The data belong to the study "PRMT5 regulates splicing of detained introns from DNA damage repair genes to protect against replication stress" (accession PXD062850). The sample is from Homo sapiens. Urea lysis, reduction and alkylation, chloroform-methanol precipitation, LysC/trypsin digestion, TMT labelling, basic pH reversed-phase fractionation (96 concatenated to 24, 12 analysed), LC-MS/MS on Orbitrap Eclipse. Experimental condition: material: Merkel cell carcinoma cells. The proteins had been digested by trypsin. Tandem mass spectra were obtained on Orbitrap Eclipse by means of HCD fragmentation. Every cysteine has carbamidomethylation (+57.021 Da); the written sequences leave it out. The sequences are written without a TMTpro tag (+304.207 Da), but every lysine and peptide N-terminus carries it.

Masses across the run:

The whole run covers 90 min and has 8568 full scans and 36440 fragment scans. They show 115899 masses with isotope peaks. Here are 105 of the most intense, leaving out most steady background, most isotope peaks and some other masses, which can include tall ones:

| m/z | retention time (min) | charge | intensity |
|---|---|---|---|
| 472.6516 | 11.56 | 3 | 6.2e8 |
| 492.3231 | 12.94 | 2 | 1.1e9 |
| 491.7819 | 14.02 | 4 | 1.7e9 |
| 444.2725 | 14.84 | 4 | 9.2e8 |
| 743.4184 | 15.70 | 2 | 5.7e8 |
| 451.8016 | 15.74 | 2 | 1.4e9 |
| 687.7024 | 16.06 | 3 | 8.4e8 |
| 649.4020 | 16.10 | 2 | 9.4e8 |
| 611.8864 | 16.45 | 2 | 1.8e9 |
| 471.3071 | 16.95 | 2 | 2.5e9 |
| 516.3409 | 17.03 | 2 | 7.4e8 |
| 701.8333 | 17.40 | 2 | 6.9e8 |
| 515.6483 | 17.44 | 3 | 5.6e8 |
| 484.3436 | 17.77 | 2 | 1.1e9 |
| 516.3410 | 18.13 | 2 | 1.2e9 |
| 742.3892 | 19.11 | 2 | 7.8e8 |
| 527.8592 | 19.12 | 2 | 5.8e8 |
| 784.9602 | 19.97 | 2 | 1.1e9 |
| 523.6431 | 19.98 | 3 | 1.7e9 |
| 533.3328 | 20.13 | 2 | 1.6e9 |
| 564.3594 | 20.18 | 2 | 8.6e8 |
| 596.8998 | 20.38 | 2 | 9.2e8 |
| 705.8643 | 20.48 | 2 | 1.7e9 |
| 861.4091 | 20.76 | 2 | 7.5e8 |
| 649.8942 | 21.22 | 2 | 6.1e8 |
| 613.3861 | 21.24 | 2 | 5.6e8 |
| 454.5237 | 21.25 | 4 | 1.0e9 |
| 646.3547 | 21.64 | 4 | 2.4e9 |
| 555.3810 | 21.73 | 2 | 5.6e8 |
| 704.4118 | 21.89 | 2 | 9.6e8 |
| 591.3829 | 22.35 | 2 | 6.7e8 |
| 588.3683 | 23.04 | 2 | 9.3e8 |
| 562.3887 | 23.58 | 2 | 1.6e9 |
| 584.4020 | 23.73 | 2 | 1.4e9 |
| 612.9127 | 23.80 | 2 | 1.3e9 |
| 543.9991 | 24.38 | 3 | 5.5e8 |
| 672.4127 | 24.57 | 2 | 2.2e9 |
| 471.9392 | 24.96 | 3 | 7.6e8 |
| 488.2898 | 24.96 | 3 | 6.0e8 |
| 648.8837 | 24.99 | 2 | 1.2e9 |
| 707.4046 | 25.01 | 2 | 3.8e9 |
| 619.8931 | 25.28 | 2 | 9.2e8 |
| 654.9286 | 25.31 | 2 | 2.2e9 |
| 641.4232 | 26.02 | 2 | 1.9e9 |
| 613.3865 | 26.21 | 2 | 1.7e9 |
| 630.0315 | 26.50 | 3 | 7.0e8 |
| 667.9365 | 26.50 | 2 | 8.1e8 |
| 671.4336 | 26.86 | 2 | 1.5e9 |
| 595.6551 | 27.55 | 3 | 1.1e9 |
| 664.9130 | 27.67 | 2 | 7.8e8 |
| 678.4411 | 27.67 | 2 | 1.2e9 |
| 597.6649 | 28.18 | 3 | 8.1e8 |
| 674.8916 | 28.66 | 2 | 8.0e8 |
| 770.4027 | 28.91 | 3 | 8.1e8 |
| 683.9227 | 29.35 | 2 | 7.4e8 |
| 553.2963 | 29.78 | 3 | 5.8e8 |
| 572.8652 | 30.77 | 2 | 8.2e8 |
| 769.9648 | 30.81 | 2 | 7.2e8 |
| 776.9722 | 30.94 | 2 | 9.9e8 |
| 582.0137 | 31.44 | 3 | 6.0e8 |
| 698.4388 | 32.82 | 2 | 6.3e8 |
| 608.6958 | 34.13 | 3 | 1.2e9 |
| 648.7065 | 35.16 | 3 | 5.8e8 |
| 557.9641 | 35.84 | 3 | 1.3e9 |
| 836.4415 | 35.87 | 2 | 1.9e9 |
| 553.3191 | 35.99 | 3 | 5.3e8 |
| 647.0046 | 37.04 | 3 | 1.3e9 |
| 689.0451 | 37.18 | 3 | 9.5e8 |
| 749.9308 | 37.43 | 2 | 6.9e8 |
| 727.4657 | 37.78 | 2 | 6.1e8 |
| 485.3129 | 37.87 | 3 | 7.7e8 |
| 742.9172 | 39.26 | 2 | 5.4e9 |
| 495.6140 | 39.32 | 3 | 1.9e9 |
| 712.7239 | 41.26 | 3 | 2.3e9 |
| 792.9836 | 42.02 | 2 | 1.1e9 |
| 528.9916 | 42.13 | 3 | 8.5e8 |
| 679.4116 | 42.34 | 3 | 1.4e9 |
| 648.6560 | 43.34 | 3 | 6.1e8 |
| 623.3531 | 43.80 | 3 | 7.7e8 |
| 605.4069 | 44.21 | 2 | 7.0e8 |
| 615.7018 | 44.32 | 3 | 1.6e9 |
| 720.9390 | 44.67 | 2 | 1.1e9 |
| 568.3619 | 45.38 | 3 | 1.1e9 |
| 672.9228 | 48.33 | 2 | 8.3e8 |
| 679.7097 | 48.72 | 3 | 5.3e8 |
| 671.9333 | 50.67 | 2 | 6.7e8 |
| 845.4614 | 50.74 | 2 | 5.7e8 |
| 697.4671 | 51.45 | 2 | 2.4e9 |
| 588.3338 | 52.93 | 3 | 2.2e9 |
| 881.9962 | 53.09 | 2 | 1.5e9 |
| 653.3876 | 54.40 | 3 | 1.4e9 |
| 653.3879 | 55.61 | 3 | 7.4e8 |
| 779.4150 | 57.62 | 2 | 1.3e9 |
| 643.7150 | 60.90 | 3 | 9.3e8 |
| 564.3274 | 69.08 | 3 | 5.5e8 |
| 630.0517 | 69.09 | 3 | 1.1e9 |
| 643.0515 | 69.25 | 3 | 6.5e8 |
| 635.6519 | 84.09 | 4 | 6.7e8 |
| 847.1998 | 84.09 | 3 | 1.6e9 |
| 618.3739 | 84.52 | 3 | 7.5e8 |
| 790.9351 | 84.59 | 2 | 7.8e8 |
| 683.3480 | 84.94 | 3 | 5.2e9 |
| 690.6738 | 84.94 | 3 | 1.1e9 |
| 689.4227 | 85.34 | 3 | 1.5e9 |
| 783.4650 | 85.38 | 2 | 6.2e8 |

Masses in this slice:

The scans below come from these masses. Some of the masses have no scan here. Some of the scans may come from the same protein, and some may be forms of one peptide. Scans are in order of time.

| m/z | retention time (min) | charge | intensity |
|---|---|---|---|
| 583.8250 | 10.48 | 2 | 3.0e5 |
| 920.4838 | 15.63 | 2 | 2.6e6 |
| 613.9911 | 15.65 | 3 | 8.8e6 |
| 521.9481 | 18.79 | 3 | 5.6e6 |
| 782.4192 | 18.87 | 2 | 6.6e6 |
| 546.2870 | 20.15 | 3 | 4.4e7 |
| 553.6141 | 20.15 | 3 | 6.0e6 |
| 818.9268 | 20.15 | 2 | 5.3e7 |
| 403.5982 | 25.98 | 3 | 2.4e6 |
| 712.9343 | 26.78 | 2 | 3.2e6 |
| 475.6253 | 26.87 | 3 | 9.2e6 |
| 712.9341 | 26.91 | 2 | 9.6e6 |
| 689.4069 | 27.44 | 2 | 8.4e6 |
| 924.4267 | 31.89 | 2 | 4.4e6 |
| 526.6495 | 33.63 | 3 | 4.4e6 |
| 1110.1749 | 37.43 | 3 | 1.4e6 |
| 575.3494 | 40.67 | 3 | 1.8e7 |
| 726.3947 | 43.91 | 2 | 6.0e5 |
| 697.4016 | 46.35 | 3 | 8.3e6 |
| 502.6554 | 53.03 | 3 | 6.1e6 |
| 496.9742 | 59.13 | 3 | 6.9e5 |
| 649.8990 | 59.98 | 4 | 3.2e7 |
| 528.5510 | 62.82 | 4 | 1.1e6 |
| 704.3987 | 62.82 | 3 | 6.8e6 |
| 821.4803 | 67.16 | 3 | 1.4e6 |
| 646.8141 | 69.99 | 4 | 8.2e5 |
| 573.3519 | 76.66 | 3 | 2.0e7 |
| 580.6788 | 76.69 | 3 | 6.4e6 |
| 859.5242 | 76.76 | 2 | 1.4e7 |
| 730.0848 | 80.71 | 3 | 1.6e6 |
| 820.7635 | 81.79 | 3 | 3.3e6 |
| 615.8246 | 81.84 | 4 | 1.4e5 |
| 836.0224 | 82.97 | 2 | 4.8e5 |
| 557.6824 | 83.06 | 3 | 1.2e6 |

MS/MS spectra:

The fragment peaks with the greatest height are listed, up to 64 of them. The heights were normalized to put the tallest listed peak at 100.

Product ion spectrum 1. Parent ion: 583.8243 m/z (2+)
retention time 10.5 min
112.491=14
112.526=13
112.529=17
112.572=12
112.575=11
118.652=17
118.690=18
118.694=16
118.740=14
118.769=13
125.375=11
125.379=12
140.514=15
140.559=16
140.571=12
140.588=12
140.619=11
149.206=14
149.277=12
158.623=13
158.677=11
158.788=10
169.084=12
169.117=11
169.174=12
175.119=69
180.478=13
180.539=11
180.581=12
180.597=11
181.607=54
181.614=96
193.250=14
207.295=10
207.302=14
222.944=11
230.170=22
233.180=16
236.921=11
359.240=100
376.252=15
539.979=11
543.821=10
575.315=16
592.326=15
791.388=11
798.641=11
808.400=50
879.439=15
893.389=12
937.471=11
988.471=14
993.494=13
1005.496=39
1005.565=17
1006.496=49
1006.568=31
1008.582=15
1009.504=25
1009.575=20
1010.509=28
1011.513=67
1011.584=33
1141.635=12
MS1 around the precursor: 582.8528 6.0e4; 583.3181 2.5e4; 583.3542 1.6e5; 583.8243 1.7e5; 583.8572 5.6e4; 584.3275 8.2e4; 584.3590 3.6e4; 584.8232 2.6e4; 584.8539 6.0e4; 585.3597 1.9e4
Interpretation: ASETDALR
Estimated confidence: 0.90
Fragment matches: 359.24 = y3, 175.12 = y1, 808.40 = b5, 575.32 = y5, 879.44 = b6, 592.33 = b3, 376.25 = b1, 791.39 = y7

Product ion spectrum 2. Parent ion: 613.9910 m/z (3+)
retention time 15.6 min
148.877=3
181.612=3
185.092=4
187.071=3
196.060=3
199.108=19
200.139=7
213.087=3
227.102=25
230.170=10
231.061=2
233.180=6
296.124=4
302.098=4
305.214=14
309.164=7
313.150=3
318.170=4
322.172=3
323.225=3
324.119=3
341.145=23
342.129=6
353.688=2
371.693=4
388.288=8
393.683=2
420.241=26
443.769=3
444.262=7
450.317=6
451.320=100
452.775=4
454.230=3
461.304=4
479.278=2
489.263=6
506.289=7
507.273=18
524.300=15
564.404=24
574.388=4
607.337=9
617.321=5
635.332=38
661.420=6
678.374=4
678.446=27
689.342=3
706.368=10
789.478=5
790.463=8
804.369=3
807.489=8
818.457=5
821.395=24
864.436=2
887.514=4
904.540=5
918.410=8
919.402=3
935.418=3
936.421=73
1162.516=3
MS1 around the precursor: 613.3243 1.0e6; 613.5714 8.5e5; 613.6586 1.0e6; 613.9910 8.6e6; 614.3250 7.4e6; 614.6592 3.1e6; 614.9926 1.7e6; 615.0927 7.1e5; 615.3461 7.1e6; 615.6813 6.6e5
Interpretation: DSQADDPENIK
Estimated confidence: 0.99
Fragment matches: 451.32 = y1, 936.42 = b6, 635.33 = b3, 678.45 = y3, 420.24 = b1, 227.10 = int. PE, 821.40 = b5, 564.40 = y2, 341.15 = int. PEN, 199.11 = int. PE-28, 507.27 = b2, 305.21 = intact tag, 706.37 = b4, 607.34 = a3, 807.49 = y4, 790.46 = y4-17, 918.41 = b6-18, 444.26 = y5-17^2, 661.42 = y3-17, 342.13 = int. DPE, 489.26 = b2-18, 617.32 = b3-18, 904.54 = y5, 789.48 = y4-18, 452.78 = y5^2, 302.10 = int. ADD, 185.09 = int. DP-28, 678.37 = a4, 887.51 = y5-17, 689.34 = b4-17, 187.07 = int. AD, 1162.52 = b8, 213.09 = int. DP, 919.40 = b6-17, 454.23 = int. PENI, 804.37 = b5-17, 443.77 = y5-18^2, 324.12 = int. DPE-18, 479.28 = a2, 231.06 = int. DD

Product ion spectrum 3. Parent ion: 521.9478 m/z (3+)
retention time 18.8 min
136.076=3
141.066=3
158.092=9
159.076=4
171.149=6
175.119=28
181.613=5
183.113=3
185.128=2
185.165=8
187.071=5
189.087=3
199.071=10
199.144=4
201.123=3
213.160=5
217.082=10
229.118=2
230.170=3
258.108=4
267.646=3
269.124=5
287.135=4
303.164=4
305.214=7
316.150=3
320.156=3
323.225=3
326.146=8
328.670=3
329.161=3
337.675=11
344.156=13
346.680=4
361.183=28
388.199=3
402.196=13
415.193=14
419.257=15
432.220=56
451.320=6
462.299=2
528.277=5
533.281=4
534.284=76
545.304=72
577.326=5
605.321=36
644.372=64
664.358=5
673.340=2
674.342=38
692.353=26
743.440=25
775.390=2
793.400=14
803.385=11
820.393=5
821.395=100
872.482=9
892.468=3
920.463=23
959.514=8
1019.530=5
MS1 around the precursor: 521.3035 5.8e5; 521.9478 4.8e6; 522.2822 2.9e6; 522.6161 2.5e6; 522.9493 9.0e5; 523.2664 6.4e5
Interpretation: NDASEVVLAGER
Estimated confidence: 0.99
Fragment matches: 821.40 = b5, 534.28 = b2, 545.30 = y5, 644.37 = y6, 432.22 = y4, 674.34 = b4-18, 605.32 = b3, 175.12 = y1, 361.18 = y3, 692.35 = b4, 743.44 = y7, 920.46 = b6, 419.26 = b1, 793.40 = a5, 415.19 = y4-17, 344.16 = y3-17, 803.39 = b5-18, 199.07 = int. SE-18, 217.08 = int. SE, 872.48 = y8, 158.09 = y1-17, 959.51 = y9, 185.17 = int. VL-28, 305.21 = intact tag, 171.15 = int. VV-28, 528.28 = y5-17, 664.36 = a4, 187.07 = int. DA, 577.33 = a3, 213.16 = int. VL, 1019.53 = b7, 287.14 = y2-17, 258.11 = int. AGE, 159.08 = int. AS, 199.14 = int. VV, 201.12 = int. EV-28, 892.47 = a6, 189.09 = int. SE-28, 316.15 = int. SEV, 141.07 = int. AS-18, 185.13 = int. LA, 229.12 = int. EV

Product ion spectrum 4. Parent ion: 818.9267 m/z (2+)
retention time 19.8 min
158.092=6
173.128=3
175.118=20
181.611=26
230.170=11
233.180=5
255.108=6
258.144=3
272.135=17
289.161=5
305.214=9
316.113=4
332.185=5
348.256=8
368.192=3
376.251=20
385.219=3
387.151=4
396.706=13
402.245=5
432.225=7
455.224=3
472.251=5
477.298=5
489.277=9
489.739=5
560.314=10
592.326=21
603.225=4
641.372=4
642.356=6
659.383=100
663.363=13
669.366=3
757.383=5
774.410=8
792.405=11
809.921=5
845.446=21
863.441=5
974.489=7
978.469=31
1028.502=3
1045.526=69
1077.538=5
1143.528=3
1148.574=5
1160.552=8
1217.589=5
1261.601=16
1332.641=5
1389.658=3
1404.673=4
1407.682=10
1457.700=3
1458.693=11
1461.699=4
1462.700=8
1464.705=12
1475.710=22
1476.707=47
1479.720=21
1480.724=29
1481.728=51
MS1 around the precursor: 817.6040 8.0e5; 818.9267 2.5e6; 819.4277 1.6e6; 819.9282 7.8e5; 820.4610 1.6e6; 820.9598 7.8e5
Interpretation: ATDAEADVASLNR
Estimated confidence: 0.99
Fragment matches: 659.38 = y6, 1045.53 = y10, 978.47 = b7, 592.33 = b3, 845.45 = y8, 175.12 = y1, 376.25 = b1, 272.14 = y2-17, 1261.60 = y12, 663.36 = b4, 792.41 = b5, 560.31 = y5, 489.28 = y4, 305.21 = intact tag, 348.26 = a1, 1160.55 = y11, 774.41 = y7, 974.49 = y9, 642.36 = y6-17, 158.09 = y1-17, 402.25 = y3, 863.44 = b6, 809.92 = precursor-18^2, 1148.57 = b9, 289.16 = y2, 1217.59 = b10-18, 477.30 = b2, 472.25 = y4-17, 757.38 = y7-17, 1077.54 = b8, 387.15 = int. DAEA, 641.37 = y6-18, 316.11 = int. DAE, 1028.50 = y10-17, 385.22 = y3-17, 1143.53 = y11-17, 258.14 = int. VAS

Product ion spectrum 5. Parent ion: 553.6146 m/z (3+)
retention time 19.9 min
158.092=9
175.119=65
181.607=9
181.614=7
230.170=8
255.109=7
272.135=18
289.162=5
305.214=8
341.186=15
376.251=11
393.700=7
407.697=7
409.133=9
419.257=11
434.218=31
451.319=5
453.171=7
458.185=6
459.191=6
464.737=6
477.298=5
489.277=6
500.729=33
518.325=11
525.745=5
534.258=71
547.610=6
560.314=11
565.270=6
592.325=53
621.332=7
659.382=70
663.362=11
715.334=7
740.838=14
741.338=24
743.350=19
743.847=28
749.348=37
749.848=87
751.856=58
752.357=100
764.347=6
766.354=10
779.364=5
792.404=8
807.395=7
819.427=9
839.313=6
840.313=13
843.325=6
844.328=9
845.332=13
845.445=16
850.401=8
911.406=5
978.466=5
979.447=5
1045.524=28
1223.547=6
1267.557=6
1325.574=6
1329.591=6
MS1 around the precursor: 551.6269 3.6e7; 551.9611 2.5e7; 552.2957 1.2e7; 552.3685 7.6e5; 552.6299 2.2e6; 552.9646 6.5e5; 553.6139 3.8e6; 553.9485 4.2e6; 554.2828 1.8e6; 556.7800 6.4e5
Interpretation: no confident match

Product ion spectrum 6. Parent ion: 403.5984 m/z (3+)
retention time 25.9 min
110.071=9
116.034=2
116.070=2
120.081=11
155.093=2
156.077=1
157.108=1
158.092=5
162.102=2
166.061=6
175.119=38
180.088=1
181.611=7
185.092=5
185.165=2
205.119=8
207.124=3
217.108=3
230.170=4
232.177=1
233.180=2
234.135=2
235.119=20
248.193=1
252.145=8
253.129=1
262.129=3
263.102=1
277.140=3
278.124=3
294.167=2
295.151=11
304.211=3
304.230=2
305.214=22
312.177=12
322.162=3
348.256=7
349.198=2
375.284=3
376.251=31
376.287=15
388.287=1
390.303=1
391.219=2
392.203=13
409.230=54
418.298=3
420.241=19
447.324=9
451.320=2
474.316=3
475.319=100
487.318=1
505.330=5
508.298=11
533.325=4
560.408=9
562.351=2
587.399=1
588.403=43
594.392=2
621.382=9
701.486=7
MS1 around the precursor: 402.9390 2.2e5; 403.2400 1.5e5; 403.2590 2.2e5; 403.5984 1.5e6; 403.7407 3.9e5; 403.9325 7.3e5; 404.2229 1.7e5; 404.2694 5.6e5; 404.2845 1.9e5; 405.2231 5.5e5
Interpretation: VAILVPHR
Estimated confidence: 0.95
Fragment matches: 475.32 = b2, 409.23 = y3, 588.40 = b3, 175.12 = y1, 305.21 = intact tag, 235.12 = int. PH, 376.29 = a1, 392.20 = y3-17, 312.18 = y2, 508.30 = y4, 295.15 = y2-17, 560.41 = a3, 621.38 = y5, 110.07 = imm. H, 447.32 = a2, 205.12 = y3^2, 701.49 = b4, 158.09 = y1-17, 207.12 = int. PH-28, 391.22 = y3-18, 294.17 = y2-18, 157.11 = y1-18

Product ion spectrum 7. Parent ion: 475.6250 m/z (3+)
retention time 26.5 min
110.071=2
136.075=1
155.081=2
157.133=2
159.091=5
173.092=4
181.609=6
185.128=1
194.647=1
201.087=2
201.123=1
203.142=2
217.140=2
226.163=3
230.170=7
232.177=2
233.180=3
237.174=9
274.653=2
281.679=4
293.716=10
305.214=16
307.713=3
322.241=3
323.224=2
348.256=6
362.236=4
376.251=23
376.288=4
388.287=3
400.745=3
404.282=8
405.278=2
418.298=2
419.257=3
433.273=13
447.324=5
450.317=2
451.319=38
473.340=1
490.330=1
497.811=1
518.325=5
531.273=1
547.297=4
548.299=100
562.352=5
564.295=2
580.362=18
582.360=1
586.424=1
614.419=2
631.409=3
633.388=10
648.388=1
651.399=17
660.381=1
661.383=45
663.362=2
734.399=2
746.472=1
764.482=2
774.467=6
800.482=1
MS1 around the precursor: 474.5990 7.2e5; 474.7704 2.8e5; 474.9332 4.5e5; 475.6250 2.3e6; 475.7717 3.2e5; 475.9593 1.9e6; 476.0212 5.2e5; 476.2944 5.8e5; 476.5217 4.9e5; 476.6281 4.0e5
Interpretation: QDLLAEK
Estimated confidence: 0.98
Fragment matches: 548.30 = b2, 661.38 = b3, 451.32 = y1, 580.36 = y2, 651.40 = y3, 305.21 = intact tag, 433.27 = b1, 633.39 = a3, 774.47 = b4, 562.35 = y2-18, 281.68 = y2-18^2, 173.09 = int. AE-28, 226.16 = y1^2, 405.28 = a1, 764.48 = y4, 157.13 = int. LA-28, 201.09 = int. AE, 746.47 = y4-18, 185.13 = int. LA, 531.27 = b2-17

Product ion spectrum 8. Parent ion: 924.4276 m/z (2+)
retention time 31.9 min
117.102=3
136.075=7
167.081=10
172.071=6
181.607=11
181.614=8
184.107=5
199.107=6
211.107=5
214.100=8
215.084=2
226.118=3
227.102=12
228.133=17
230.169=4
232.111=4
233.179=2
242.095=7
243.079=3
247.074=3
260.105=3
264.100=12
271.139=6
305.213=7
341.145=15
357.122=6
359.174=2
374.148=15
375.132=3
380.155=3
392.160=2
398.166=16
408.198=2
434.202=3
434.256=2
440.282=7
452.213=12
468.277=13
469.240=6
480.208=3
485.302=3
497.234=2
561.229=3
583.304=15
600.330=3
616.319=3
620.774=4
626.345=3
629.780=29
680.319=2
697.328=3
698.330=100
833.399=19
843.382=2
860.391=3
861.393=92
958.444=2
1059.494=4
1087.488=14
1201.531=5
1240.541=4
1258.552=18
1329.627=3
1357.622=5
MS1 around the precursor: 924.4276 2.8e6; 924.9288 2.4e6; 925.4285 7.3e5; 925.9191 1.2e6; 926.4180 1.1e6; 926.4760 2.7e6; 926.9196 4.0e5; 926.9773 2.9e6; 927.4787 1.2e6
Interpretation: YDDYPENGVVQMN
Estimated confidence: 0.99
Fragment matches: 698.33 = b3, 861.39 = b4, 833.40 = a4, 1258.55 = b8, 228.13 = int. VQ, 398.17 = int. PENG, 583.30 = b2, 341.15 = int. PEN, 374.15 = y3-18, 1087.49 = b6, 468.28 = b1, 227.10 = int. PE, 264.10 = y2, 440.28 = a1, 305.21 = intact tag, 136.08 = imm. Y, 271.14 = int. NGV, 172.07 = int. NG, 199.11 = int. PE-28, 1201.53 = b7, 1357.62 = b9, 232.11 = int. QM-28, 1059.49 = a6, 1240.54 = b8-18, 260.11 = int. QM, 247.07 = y2-17, 1329.63 = a9, 375.13 = y3-17, 392.16 = y3, 497.23 = int. PENGV, 680.32 = b3-18, 843.38 = b4-18, 958.44 = b5, 359.17 = int. VQM

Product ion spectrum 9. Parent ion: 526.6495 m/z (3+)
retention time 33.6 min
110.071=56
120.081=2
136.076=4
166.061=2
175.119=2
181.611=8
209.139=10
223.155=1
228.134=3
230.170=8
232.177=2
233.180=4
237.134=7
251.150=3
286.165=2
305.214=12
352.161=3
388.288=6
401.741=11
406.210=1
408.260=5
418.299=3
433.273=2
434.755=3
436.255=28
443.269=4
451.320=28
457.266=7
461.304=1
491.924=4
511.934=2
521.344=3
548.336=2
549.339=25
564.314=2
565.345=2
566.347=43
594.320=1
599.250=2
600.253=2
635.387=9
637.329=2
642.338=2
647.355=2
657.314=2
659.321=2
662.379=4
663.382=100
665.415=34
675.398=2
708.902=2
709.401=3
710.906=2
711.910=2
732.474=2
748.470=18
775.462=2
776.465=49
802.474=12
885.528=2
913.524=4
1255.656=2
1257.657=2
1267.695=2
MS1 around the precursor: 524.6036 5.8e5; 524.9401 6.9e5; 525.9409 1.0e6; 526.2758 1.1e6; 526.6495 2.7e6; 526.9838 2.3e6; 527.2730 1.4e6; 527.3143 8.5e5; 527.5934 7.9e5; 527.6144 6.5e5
Interpretation: MLNIHVDK
Estimated confidence: 0.99
Fragment matches: 663.38 = b3, 110.07 = imm. H, 776.47 = b4, 566.35 = y2, 665.42 = y3, 451.32 = y1, 436.26 = b1, 549.34 = b2, 748.47 = a4, 305.21 = intact tag, 802.47 = y4, 401.74 = y4^2, 209.14 = int. HV-28, 635.39 = a3, 457.27 = b5^2, 237.13 = int. HV, 408.26 = a1, 913.52 = b5, 228.13 = int. LN, 521.34 = a2, 251.15 = int. IH, 352.16 = int. HVD, 564.31 = b7^2, 548.34 = y2-18, 885.53 = a5, 223.16 = int. IH-28

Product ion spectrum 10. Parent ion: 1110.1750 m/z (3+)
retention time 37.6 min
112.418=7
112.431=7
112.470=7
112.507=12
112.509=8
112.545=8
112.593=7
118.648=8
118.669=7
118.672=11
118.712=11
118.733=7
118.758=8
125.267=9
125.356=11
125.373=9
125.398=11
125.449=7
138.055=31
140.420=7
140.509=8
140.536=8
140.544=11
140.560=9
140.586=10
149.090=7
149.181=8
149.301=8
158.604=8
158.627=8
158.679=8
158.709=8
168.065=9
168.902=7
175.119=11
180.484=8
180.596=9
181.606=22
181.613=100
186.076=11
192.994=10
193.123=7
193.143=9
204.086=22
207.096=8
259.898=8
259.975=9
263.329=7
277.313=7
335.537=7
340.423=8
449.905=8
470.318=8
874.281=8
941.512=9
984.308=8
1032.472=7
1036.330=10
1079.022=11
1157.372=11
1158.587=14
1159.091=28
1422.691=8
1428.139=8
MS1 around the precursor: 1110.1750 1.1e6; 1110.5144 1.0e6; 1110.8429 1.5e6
Interpretation: unknown

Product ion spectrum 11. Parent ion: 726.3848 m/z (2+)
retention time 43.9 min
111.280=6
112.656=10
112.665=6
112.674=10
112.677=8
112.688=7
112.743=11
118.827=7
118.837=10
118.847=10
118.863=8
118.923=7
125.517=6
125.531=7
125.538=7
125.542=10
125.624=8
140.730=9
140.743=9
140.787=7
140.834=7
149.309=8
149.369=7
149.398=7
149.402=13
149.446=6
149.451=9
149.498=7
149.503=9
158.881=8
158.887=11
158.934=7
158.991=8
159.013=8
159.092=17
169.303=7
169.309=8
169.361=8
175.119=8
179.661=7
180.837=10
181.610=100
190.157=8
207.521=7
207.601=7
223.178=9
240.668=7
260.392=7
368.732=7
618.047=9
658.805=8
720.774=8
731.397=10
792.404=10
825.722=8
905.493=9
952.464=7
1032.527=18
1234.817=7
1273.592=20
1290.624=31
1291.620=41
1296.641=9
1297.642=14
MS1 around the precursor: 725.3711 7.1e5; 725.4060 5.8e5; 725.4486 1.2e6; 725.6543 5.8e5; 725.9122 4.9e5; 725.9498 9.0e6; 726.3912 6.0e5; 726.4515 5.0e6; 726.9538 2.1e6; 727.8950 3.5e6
Interpretation: DEATALWWR
Estimated confidence: 0.70
Fragment matches: 1032.53 = y8, 159.09 = imm. W, 792.40 = b5, 731.40 = y5, 905.49 = b6, 175.12 = y1

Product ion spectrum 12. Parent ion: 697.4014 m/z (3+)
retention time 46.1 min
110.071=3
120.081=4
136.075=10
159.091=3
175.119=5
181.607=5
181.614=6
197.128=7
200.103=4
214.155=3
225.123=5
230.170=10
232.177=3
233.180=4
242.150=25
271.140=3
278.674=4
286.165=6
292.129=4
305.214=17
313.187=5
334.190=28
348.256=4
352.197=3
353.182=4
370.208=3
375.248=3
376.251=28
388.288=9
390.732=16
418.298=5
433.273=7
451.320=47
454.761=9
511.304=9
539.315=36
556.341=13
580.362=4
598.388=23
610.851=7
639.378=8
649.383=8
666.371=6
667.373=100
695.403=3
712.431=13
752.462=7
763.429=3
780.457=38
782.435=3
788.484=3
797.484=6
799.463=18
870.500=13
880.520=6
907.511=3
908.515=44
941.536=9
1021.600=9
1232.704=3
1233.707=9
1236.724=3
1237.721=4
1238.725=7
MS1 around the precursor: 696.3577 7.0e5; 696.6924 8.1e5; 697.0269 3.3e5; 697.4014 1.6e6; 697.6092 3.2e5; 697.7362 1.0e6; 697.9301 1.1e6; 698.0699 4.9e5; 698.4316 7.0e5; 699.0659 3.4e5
Interpretation: AYQLQLQAASNFK
Estimated confidence: 0.99
Fragment matches: 667.37 = b3, 451.32 = y1, 908.52 = b5, 780.46 = b4, 539.32 = b2, 376.25 = b1, 242.15 = int. QL, 598.39 = y2, 799.46 = y4, 305.21 = intact tag, 870.50 = y5, 712.43 = y3, 136.08 = imm. Y, 1021.60 = b6, 941.54 = y6, 639.38 = a3, 752.46 = a4, 880.52 = a5, 313.19 = int. LQA, 120.08 = imm. F, 348.26 = a1, 200.10 = int. QA, 292.13 = int. YQ, 271.14 = int. QAA, 370.21 = int. QLQ, 695.40 = y3-17, 214.16 = int. QL-28, 763.43 = b4-17, 782.44 = y4-17

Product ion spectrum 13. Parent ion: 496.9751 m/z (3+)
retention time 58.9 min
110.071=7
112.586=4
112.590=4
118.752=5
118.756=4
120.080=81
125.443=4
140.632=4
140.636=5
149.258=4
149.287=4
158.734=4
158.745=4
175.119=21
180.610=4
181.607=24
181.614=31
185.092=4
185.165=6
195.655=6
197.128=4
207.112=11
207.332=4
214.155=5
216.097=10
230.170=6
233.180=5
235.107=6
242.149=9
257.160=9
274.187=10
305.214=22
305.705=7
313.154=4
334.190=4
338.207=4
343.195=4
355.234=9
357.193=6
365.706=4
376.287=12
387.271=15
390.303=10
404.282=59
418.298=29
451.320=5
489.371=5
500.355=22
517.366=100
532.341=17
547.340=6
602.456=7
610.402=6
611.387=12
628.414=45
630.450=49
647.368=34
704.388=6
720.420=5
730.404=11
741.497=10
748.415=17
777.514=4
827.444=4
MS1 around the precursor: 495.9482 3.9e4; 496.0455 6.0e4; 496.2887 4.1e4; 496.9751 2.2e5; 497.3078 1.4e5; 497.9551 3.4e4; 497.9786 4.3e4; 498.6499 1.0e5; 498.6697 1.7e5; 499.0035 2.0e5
Interpretation: LNDTIQLLVR
Estimated confidence: 0.99
Fragment matches: 628.41 = y5, 647.37 = b3, 418.30 = b1, 500.36 = y4, 305.21 = intact tag, 175.12 = y1, 532.34 = b2, 748.42 = b4, 387.27 = y3, 611.39 = y5-17, 730.40 = b4-18, 741.50 = y6, 274.19 = y2, 390.30 = a1, 257.16 = y2-17, 355.23 = int. IQL, 720.42 = a4, 343.20 = int. TIQ

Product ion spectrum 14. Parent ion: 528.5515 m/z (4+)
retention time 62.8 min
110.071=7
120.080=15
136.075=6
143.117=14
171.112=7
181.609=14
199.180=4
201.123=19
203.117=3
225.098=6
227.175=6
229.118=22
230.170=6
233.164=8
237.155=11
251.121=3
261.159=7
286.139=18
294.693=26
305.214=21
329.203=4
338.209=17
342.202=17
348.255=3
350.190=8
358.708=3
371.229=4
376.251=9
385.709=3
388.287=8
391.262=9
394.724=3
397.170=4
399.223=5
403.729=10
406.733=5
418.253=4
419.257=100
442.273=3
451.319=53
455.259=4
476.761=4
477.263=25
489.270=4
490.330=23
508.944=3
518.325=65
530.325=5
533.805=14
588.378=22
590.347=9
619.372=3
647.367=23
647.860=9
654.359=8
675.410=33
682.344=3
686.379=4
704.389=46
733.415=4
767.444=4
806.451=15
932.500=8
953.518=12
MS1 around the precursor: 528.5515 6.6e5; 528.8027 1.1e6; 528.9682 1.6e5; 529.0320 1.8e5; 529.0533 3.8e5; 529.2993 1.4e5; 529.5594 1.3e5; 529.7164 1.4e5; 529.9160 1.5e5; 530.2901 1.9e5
Interpretation: NVEGLDLLFMSHK
Estimated confidence: 0.99
Fragment matches: 419.26 = b1, 518.33 = b2, 451.32 = y1, 704.39 = b4, 675.41 = y3, 294.69 = y2^2, 477.26 = y5^2, 490.33 = a2, 647.37 = b3, 588.38 = y2, 229.12 = int. VE, 305.21 = intact tag, 201.12 = int. VE-28, 286.14 = int. VEG, 338.21 = y3^2, 342.20 = int. LDL, 120.08 = imm. F, 806.45 = y4, 143.12 = int. GL-28, 533.81 = y6^2, 953.52 = y5, 403.73 = y4^2, 590.35 = y7^2, 647.86 = y8^2, 391.26 = a1, 932.50 = b6, 233.16 = int. LF-28, 110.07 = imm. H, 261.16 = int. LF, 171.11 = int. GL, 227.18 = int. LL, 225.10 = int. SH, 399.22 = y11^4, 199.18 = int. LL-28, 329.20 = y3-18^2, 489.27 = int. DLLF, 686.38 = b4-18, 394.72 = y4-18^2, 619.37 = a3

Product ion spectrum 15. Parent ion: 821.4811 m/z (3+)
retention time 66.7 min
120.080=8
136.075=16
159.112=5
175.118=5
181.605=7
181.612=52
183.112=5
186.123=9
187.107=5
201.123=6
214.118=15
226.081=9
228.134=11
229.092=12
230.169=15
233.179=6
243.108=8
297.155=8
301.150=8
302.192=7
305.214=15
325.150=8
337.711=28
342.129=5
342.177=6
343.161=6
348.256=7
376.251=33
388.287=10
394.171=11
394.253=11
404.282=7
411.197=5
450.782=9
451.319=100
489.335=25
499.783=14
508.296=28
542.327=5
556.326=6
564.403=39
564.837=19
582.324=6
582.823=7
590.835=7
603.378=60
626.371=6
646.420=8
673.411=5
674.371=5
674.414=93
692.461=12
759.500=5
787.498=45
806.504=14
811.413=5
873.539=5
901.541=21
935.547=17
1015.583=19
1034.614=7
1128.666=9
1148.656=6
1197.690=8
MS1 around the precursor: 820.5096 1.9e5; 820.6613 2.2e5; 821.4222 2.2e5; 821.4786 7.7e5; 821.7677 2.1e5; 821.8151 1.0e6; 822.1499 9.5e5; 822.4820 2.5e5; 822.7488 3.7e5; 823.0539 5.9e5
Interpretation: ALNALNNLSVNVENQIK
Estimated confidence: 0.99
Fragment matches: 451.32 = y1, 674.41 = b4, 603.38 = b3, 787.50 = b5, 564.40 = y2, 376.25 = b1, 489.34 = b2, 901.54 = b6, 1015.58 = b7, 935.55 = y5, 305.21 = intact tag, 214.12 = int. VN, 806.50 = y4, 229.09 = int. NN, 692.46 = y3, 228.13 = int. LN, 1128.67 = b8, 186.12 = int. VN-28, 646.42 = a4, 325.15 = int. NVE-18, 243.11 = int. NQ, 1197.69 = b9-18, 301.15 = int. SVN, 1034.61 = y6, 348.26 = a1, 201.12 = int. LS, 1148.66 = y7, 342.18 = int. LNN, 343.16 = int. NVE, 187.11 = int. SV, 183.11 = int. LS-18, 159.11 = int. SV-28, 759.50 = a5

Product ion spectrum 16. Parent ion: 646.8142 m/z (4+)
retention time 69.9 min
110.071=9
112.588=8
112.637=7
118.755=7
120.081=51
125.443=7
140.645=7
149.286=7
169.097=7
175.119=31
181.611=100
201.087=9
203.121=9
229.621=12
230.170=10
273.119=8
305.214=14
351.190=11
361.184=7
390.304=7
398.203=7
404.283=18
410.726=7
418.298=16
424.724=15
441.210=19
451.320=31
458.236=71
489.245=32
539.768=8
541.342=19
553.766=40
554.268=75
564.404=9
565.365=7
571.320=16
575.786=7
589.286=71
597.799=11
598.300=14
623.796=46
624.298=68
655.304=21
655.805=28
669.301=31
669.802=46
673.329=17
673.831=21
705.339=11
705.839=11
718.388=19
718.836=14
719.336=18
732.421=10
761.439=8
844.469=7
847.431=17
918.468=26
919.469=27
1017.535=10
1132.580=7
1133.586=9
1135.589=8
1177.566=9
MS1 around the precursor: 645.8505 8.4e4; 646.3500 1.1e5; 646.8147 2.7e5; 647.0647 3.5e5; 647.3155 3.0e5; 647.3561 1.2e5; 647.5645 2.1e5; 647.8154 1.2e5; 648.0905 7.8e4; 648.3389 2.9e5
Interpretation: VHCFEEACVMVAEFIPADR
Estimated confidence: 0.99
Fragment matches: 458.24 = y4, 589.29 = b7^2, 120.08 = imm. F, 669.80 = b8^2 iso1, 553.77 = b6^2, 489.25 = b5^2, 669.30 = b8^2, 175.12 = y1, 919.47 = y8 iso1, 918.47 = y8, 541.34 = b2, 718.39 = y6, 441.21 = y4-17, 719.34 = b9^2 iso1, 404.28 = b1, 847.43 = y7, 571.32 = y5, 424.72 = b4^2, 718.84 = b9^2, 305.21 = intact tag, 229.62 = y4^2, 351.19 = b3^2, 1017.54 = y9, 201.09 = int. EA, 1177.57 = b7, 110.07 = imm. H, 273.12 = y2-17, 169.10 = int. PA, 361.18 = y3

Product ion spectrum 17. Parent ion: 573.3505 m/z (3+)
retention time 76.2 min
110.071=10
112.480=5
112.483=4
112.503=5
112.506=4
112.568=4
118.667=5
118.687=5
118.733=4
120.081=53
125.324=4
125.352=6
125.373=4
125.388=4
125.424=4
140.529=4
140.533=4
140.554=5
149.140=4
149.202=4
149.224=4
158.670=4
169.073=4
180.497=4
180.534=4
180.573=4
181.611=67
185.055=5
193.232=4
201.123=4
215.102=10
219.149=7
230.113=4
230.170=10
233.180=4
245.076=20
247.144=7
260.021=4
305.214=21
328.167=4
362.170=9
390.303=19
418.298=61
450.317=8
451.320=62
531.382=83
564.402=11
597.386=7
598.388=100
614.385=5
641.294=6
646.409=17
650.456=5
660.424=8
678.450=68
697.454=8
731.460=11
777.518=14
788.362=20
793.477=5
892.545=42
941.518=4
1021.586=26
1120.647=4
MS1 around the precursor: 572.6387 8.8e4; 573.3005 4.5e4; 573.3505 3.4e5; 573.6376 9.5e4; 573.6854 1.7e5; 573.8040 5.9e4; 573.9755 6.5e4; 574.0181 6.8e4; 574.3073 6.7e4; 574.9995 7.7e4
Interpretation: IIFVDEVFK
Estimated confidence: 0.99
Fragment matches: 598.39 = y2, 531.38 = b2, 678.45 = b3, 451.32 = y1, 418.30 = b1, 120.08 = imm. F, 892.55 = b5, 1021.59 = b6, 305.21 = intact tag, 245.08 = int. DE, 390.30 = a1, 777.52 = b4, 215.10 = int. VD, 362.17 = int. FVD, 697.45 = y3, 219.15 = int. FV-28, 247.14 = int. FV, 650.46 = a3, 941.52 = y5, 1120.65 = b7

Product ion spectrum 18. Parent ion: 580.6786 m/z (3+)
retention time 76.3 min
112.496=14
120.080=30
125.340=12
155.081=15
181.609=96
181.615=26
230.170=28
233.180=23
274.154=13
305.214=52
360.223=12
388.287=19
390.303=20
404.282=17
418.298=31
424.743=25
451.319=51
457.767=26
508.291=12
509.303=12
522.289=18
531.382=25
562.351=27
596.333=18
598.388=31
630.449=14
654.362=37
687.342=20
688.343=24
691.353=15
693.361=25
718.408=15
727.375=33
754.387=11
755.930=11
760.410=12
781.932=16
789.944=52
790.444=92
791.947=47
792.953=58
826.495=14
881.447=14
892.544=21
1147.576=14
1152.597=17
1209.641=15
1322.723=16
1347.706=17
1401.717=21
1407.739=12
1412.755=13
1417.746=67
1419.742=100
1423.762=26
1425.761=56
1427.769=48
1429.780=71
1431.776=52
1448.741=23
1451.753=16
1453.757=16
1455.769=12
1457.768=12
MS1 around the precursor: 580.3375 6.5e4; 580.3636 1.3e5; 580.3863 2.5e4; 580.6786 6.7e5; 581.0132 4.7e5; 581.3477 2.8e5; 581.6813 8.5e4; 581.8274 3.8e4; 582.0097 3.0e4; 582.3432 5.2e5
Interpretation: IIFVDEVFK plus a sodium ion in place of a proton (+21.982 Da), site not determined
Estimated confidence: 0.45
Fragment matches: 305.21 = intact tag, 451.32 = y1, 598.39 = y2, 418.30 = b1, 120.08 = imm. F, 424.74 = y4^2, 531.38 = b2, 892.54 = b5, 390.30 = a1, 1322.72 = y8, 1209.64 = y7

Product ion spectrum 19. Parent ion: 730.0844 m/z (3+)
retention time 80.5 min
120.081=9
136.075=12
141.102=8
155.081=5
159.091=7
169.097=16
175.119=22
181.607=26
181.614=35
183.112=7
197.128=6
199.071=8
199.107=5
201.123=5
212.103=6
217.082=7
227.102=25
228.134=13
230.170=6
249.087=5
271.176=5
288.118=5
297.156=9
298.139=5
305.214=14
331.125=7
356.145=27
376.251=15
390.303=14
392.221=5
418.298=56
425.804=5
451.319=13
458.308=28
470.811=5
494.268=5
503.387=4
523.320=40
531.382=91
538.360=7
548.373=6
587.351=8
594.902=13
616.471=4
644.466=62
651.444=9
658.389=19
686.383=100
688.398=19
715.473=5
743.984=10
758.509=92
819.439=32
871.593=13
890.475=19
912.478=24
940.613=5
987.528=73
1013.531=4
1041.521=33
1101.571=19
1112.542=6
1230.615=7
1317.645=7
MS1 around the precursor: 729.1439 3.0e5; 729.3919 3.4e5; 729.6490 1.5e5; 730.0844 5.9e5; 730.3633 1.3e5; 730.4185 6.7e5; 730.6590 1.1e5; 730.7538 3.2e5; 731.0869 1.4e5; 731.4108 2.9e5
Interpretation: LLLNLSENPAMTEGLLR
Estimated confidence: 0.99
Fragment matches: 758.51 = b4, 531.38 = b2, 987.53 = y9, 644.47 = b3, 418.30 = b1, 819.44 = y7, 458.31 = y4, 175.12 = y1, 1101.57 = y10, 890.48 = y8, 688.40 = y6, 169.10 = int. PA, 390.30 = a1, 305.21 = intact tag, 871.59 = b5, 228.13 = int. LN, 199.07 = int. SE-18, 141.10 = int. PA-28, 587.35 = y5, 1317.65 = y12, 1230.62 = y11, 217.08 = int. SE, 331.13 = int. SEN, 183.11 = int. LS-18, 212.10 = int. NP, 271.18 = y2-17, 494.27 = y9^2, 201.12 = int. LS, 940.61 = b6-18, 288.12 = int. TEG, 616.47 = a3, 503.39 = a2

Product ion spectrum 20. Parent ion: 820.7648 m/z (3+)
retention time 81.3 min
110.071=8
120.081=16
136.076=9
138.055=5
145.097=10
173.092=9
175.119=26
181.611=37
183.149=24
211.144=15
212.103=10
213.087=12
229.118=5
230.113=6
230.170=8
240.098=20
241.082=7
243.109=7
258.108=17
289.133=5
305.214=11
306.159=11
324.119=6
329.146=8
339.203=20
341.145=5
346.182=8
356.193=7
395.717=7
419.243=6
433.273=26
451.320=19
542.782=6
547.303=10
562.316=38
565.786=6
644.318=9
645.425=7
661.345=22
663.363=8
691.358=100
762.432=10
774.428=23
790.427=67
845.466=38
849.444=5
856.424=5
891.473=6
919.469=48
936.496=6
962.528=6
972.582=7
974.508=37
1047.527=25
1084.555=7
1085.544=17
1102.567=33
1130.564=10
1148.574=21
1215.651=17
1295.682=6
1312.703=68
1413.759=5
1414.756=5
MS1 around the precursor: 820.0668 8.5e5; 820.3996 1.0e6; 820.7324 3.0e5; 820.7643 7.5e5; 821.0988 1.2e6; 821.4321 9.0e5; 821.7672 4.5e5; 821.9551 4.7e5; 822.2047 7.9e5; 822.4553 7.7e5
Interpretation: QEEVEQTPLQEALNQLMR
Estimated confidence: 0.99
Fragment matches: 691.36 = b3, 1312.70 = y11, 790.43 = b4, 919.47 = b5, 845.47 = y7, 562.32 = b2, 974.51 = y8, 1102.57 = y9, 433.27 = b1, 175.12 = y1, 1047.53 = b6, 183.15 = int. PL-28, 774.43 = y6, 661.35 = y5, 1148.57 = b7, 240.10 = int. EQ-18, 339.20 = int. PLQ, 258.11 = int. EQ, 1215.65 = y10, 1085.54 = y9-17, 211.14 = int. PL, 305.21 = intact tag, 306.16 = y2, 1130.56 = b7-18, 762.43 = a4, 547.30 = y4, 212.10 = int. QT-18, 644.32 = y5-17, 663.36 = a3, 329.15 = int. QEA, 356.19 = int. LNQ, 243.11 = int. NQ, 1084.56 = y9-18, 419.24 = y3, 1295.68 = y11-17, 542.78 = y9-18^2, 891.47 = a5, 230.11 = int. QT, 1414.76 = y12 iso1, 289.13 = y2-17, 229.12 = int. EV, 1413.76 = y12

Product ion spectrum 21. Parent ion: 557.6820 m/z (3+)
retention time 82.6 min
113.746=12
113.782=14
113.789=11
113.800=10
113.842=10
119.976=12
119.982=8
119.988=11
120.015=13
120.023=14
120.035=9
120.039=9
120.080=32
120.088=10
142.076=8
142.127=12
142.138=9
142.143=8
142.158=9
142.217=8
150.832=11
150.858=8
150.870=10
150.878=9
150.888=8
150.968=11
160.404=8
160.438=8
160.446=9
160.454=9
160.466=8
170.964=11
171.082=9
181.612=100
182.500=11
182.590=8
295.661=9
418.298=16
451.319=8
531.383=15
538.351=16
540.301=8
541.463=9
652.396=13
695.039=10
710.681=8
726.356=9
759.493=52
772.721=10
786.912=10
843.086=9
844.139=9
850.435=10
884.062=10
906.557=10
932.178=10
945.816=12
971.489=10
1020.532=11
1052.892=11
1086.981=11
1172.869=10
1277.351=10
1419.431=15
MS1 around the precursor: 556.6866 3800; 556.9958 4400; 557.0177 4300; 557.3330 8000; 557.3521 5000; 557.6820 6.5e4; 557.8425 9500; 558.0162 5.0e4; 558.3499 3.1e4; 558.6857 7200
Interpretation: LILDFLNSK
Estimated confidence: 0.99
Fragment matches: 759.49 = b4, 120.08 = imm. F, 418.30 = b1, 538.35 = y2, 531.38 = b2, 652.40 = y3, 906.56 = b5, 451.32 = y1

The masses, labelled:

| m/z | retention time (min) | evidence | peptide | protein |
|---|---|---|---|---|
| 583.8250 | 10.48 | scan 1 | ASETDALR | EIF4G3 |
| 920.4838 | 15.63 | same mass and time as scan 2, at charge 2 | DSQADDPENIK | EIF4G3 |
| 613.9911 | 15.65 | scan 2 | DSQADDPENIK | EIF4G3 |
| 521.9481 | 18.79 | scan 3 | NDASEVVLAGER | UHRF1 |
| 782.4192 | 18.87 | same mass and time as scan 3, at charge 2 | NDASEVVLAGER | UHRF1 |
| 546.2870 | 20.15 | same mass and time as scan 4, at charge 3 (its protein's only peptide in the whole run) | ATDAEADVASLNR | TPM2 (or a close relative) (rests on one peptide) |
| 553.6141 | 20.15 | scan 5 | unlabelled | - |
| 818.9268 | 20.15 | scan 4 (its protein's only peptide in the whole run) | ATDAEADVASLNR | TPM2 (or a close relative) (rests on one peptide) |
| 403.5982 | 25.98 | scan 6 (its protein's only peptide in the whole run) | VAILVPHR | B4GALT4 (rests on one peptide) |
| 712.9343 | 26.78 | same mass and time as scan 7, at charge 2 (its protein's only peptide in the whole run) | QDLLAEK | GNAS (rests on one peptide) |
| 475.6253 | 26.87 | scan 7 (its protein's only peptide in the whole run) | QDLLAEK | GNAS (rests on one peptide) |
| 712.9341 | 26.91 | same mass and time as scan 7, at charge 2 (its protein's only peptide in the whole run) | QDLLAEK | GNAS (rests on one peptide) |
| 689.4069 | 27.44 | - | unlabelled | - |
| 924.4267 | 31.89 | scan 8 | YDDYPENGVVQMN | UHRF1 |
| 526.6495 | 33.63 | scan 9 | MLNIHVDK | WDR47 |
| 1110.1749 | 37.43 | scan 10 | unlabelled | - |
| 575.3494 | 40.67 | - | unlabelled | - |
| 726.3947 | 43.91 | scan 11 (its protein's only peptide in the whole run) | DEATALWWR (uncertain) | FANCG, if the peptide is right (rests on one peptide) |
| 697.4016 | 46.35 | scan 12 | AYQLQLQAASNFK | CSNK2B |
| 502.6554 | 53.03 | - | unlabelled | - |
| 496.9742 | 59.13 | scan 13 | LNDTIQLLVR | UHRF1 |
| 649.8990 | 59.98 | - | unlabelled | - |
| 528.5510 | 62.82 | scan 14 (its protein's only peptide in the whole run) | NVEGLDLLFMSHK | CHD7 (rests on one peptide) |
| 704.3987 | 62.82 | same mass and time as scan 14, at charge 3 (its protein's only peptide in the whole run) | NVEGLDLLFMSHK | CHD7 (rests on one peptide) |
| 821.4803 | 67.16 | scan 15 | ALNALNNLSVNVENQIK | ARMC10 |
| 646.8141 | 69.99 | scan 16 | VHCFEEACVMVAEFIPADR | WDR47 |
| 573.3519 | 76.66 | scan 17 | IIFVDEVFK | UHRF1 |
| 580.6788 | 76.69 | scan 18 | IIFVDEVFK and a sodium ion in place of a proton (+21.982 Da), position not fixed by the fragments (only a guess) | UHRF1, if the peptide is right |
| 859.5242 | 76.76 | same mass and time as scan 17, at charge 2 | IIFVDEVFK | UHRF1 |
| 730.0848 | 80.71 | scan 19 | LLLNLSENPAMTEGLLR | ARMC10 |
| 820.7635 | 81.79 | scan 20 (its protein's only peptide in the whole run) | QEEVEQTPLQEALNQLMR | BRD7 (rests on one peptide) |
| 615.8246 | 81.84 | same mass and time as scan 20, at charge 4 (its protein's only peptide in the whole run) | QEEVEQTPLQEALNQLMR | BRD7 (rests on one peptide) |
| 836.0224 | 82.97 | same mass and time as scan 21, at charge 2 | LILDFLNSK | WDR47 |
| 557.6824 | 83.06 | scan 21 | LILDFLNSK | WDR47 |

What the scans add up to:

- Scans 1 and 2: 2 peptides of Eukaryotic translation initiation factor 4 gamma 3 (EIF4G3, O43432). These scans cover residues 740-750 and 1085-1092 of its 1585 residues.
- Scans 3, 8, 13 and 17: 4 peptides of E3 ubiquitin-protein ligase UHRF1 (UHRF1, Q96T88). These scans cover residues 65-74, 188-200, 271-279 and 365-376 of its 793 residues. Scan 18 may belong here too.
- Scans 9, 16 and 21: 3 peptides of WD repeat-containing protein 47 (WDR47, O94967). These scans cover residues 17-25, 162-180 and 264-271 of its 919 residues.
- Scans 15 and 19: 2 peptides of Armadillo repeat-containing protein 10 (ARMC10, Q8N2F6). These scans cover residues 158-174 and 241-257 of its 343 residues.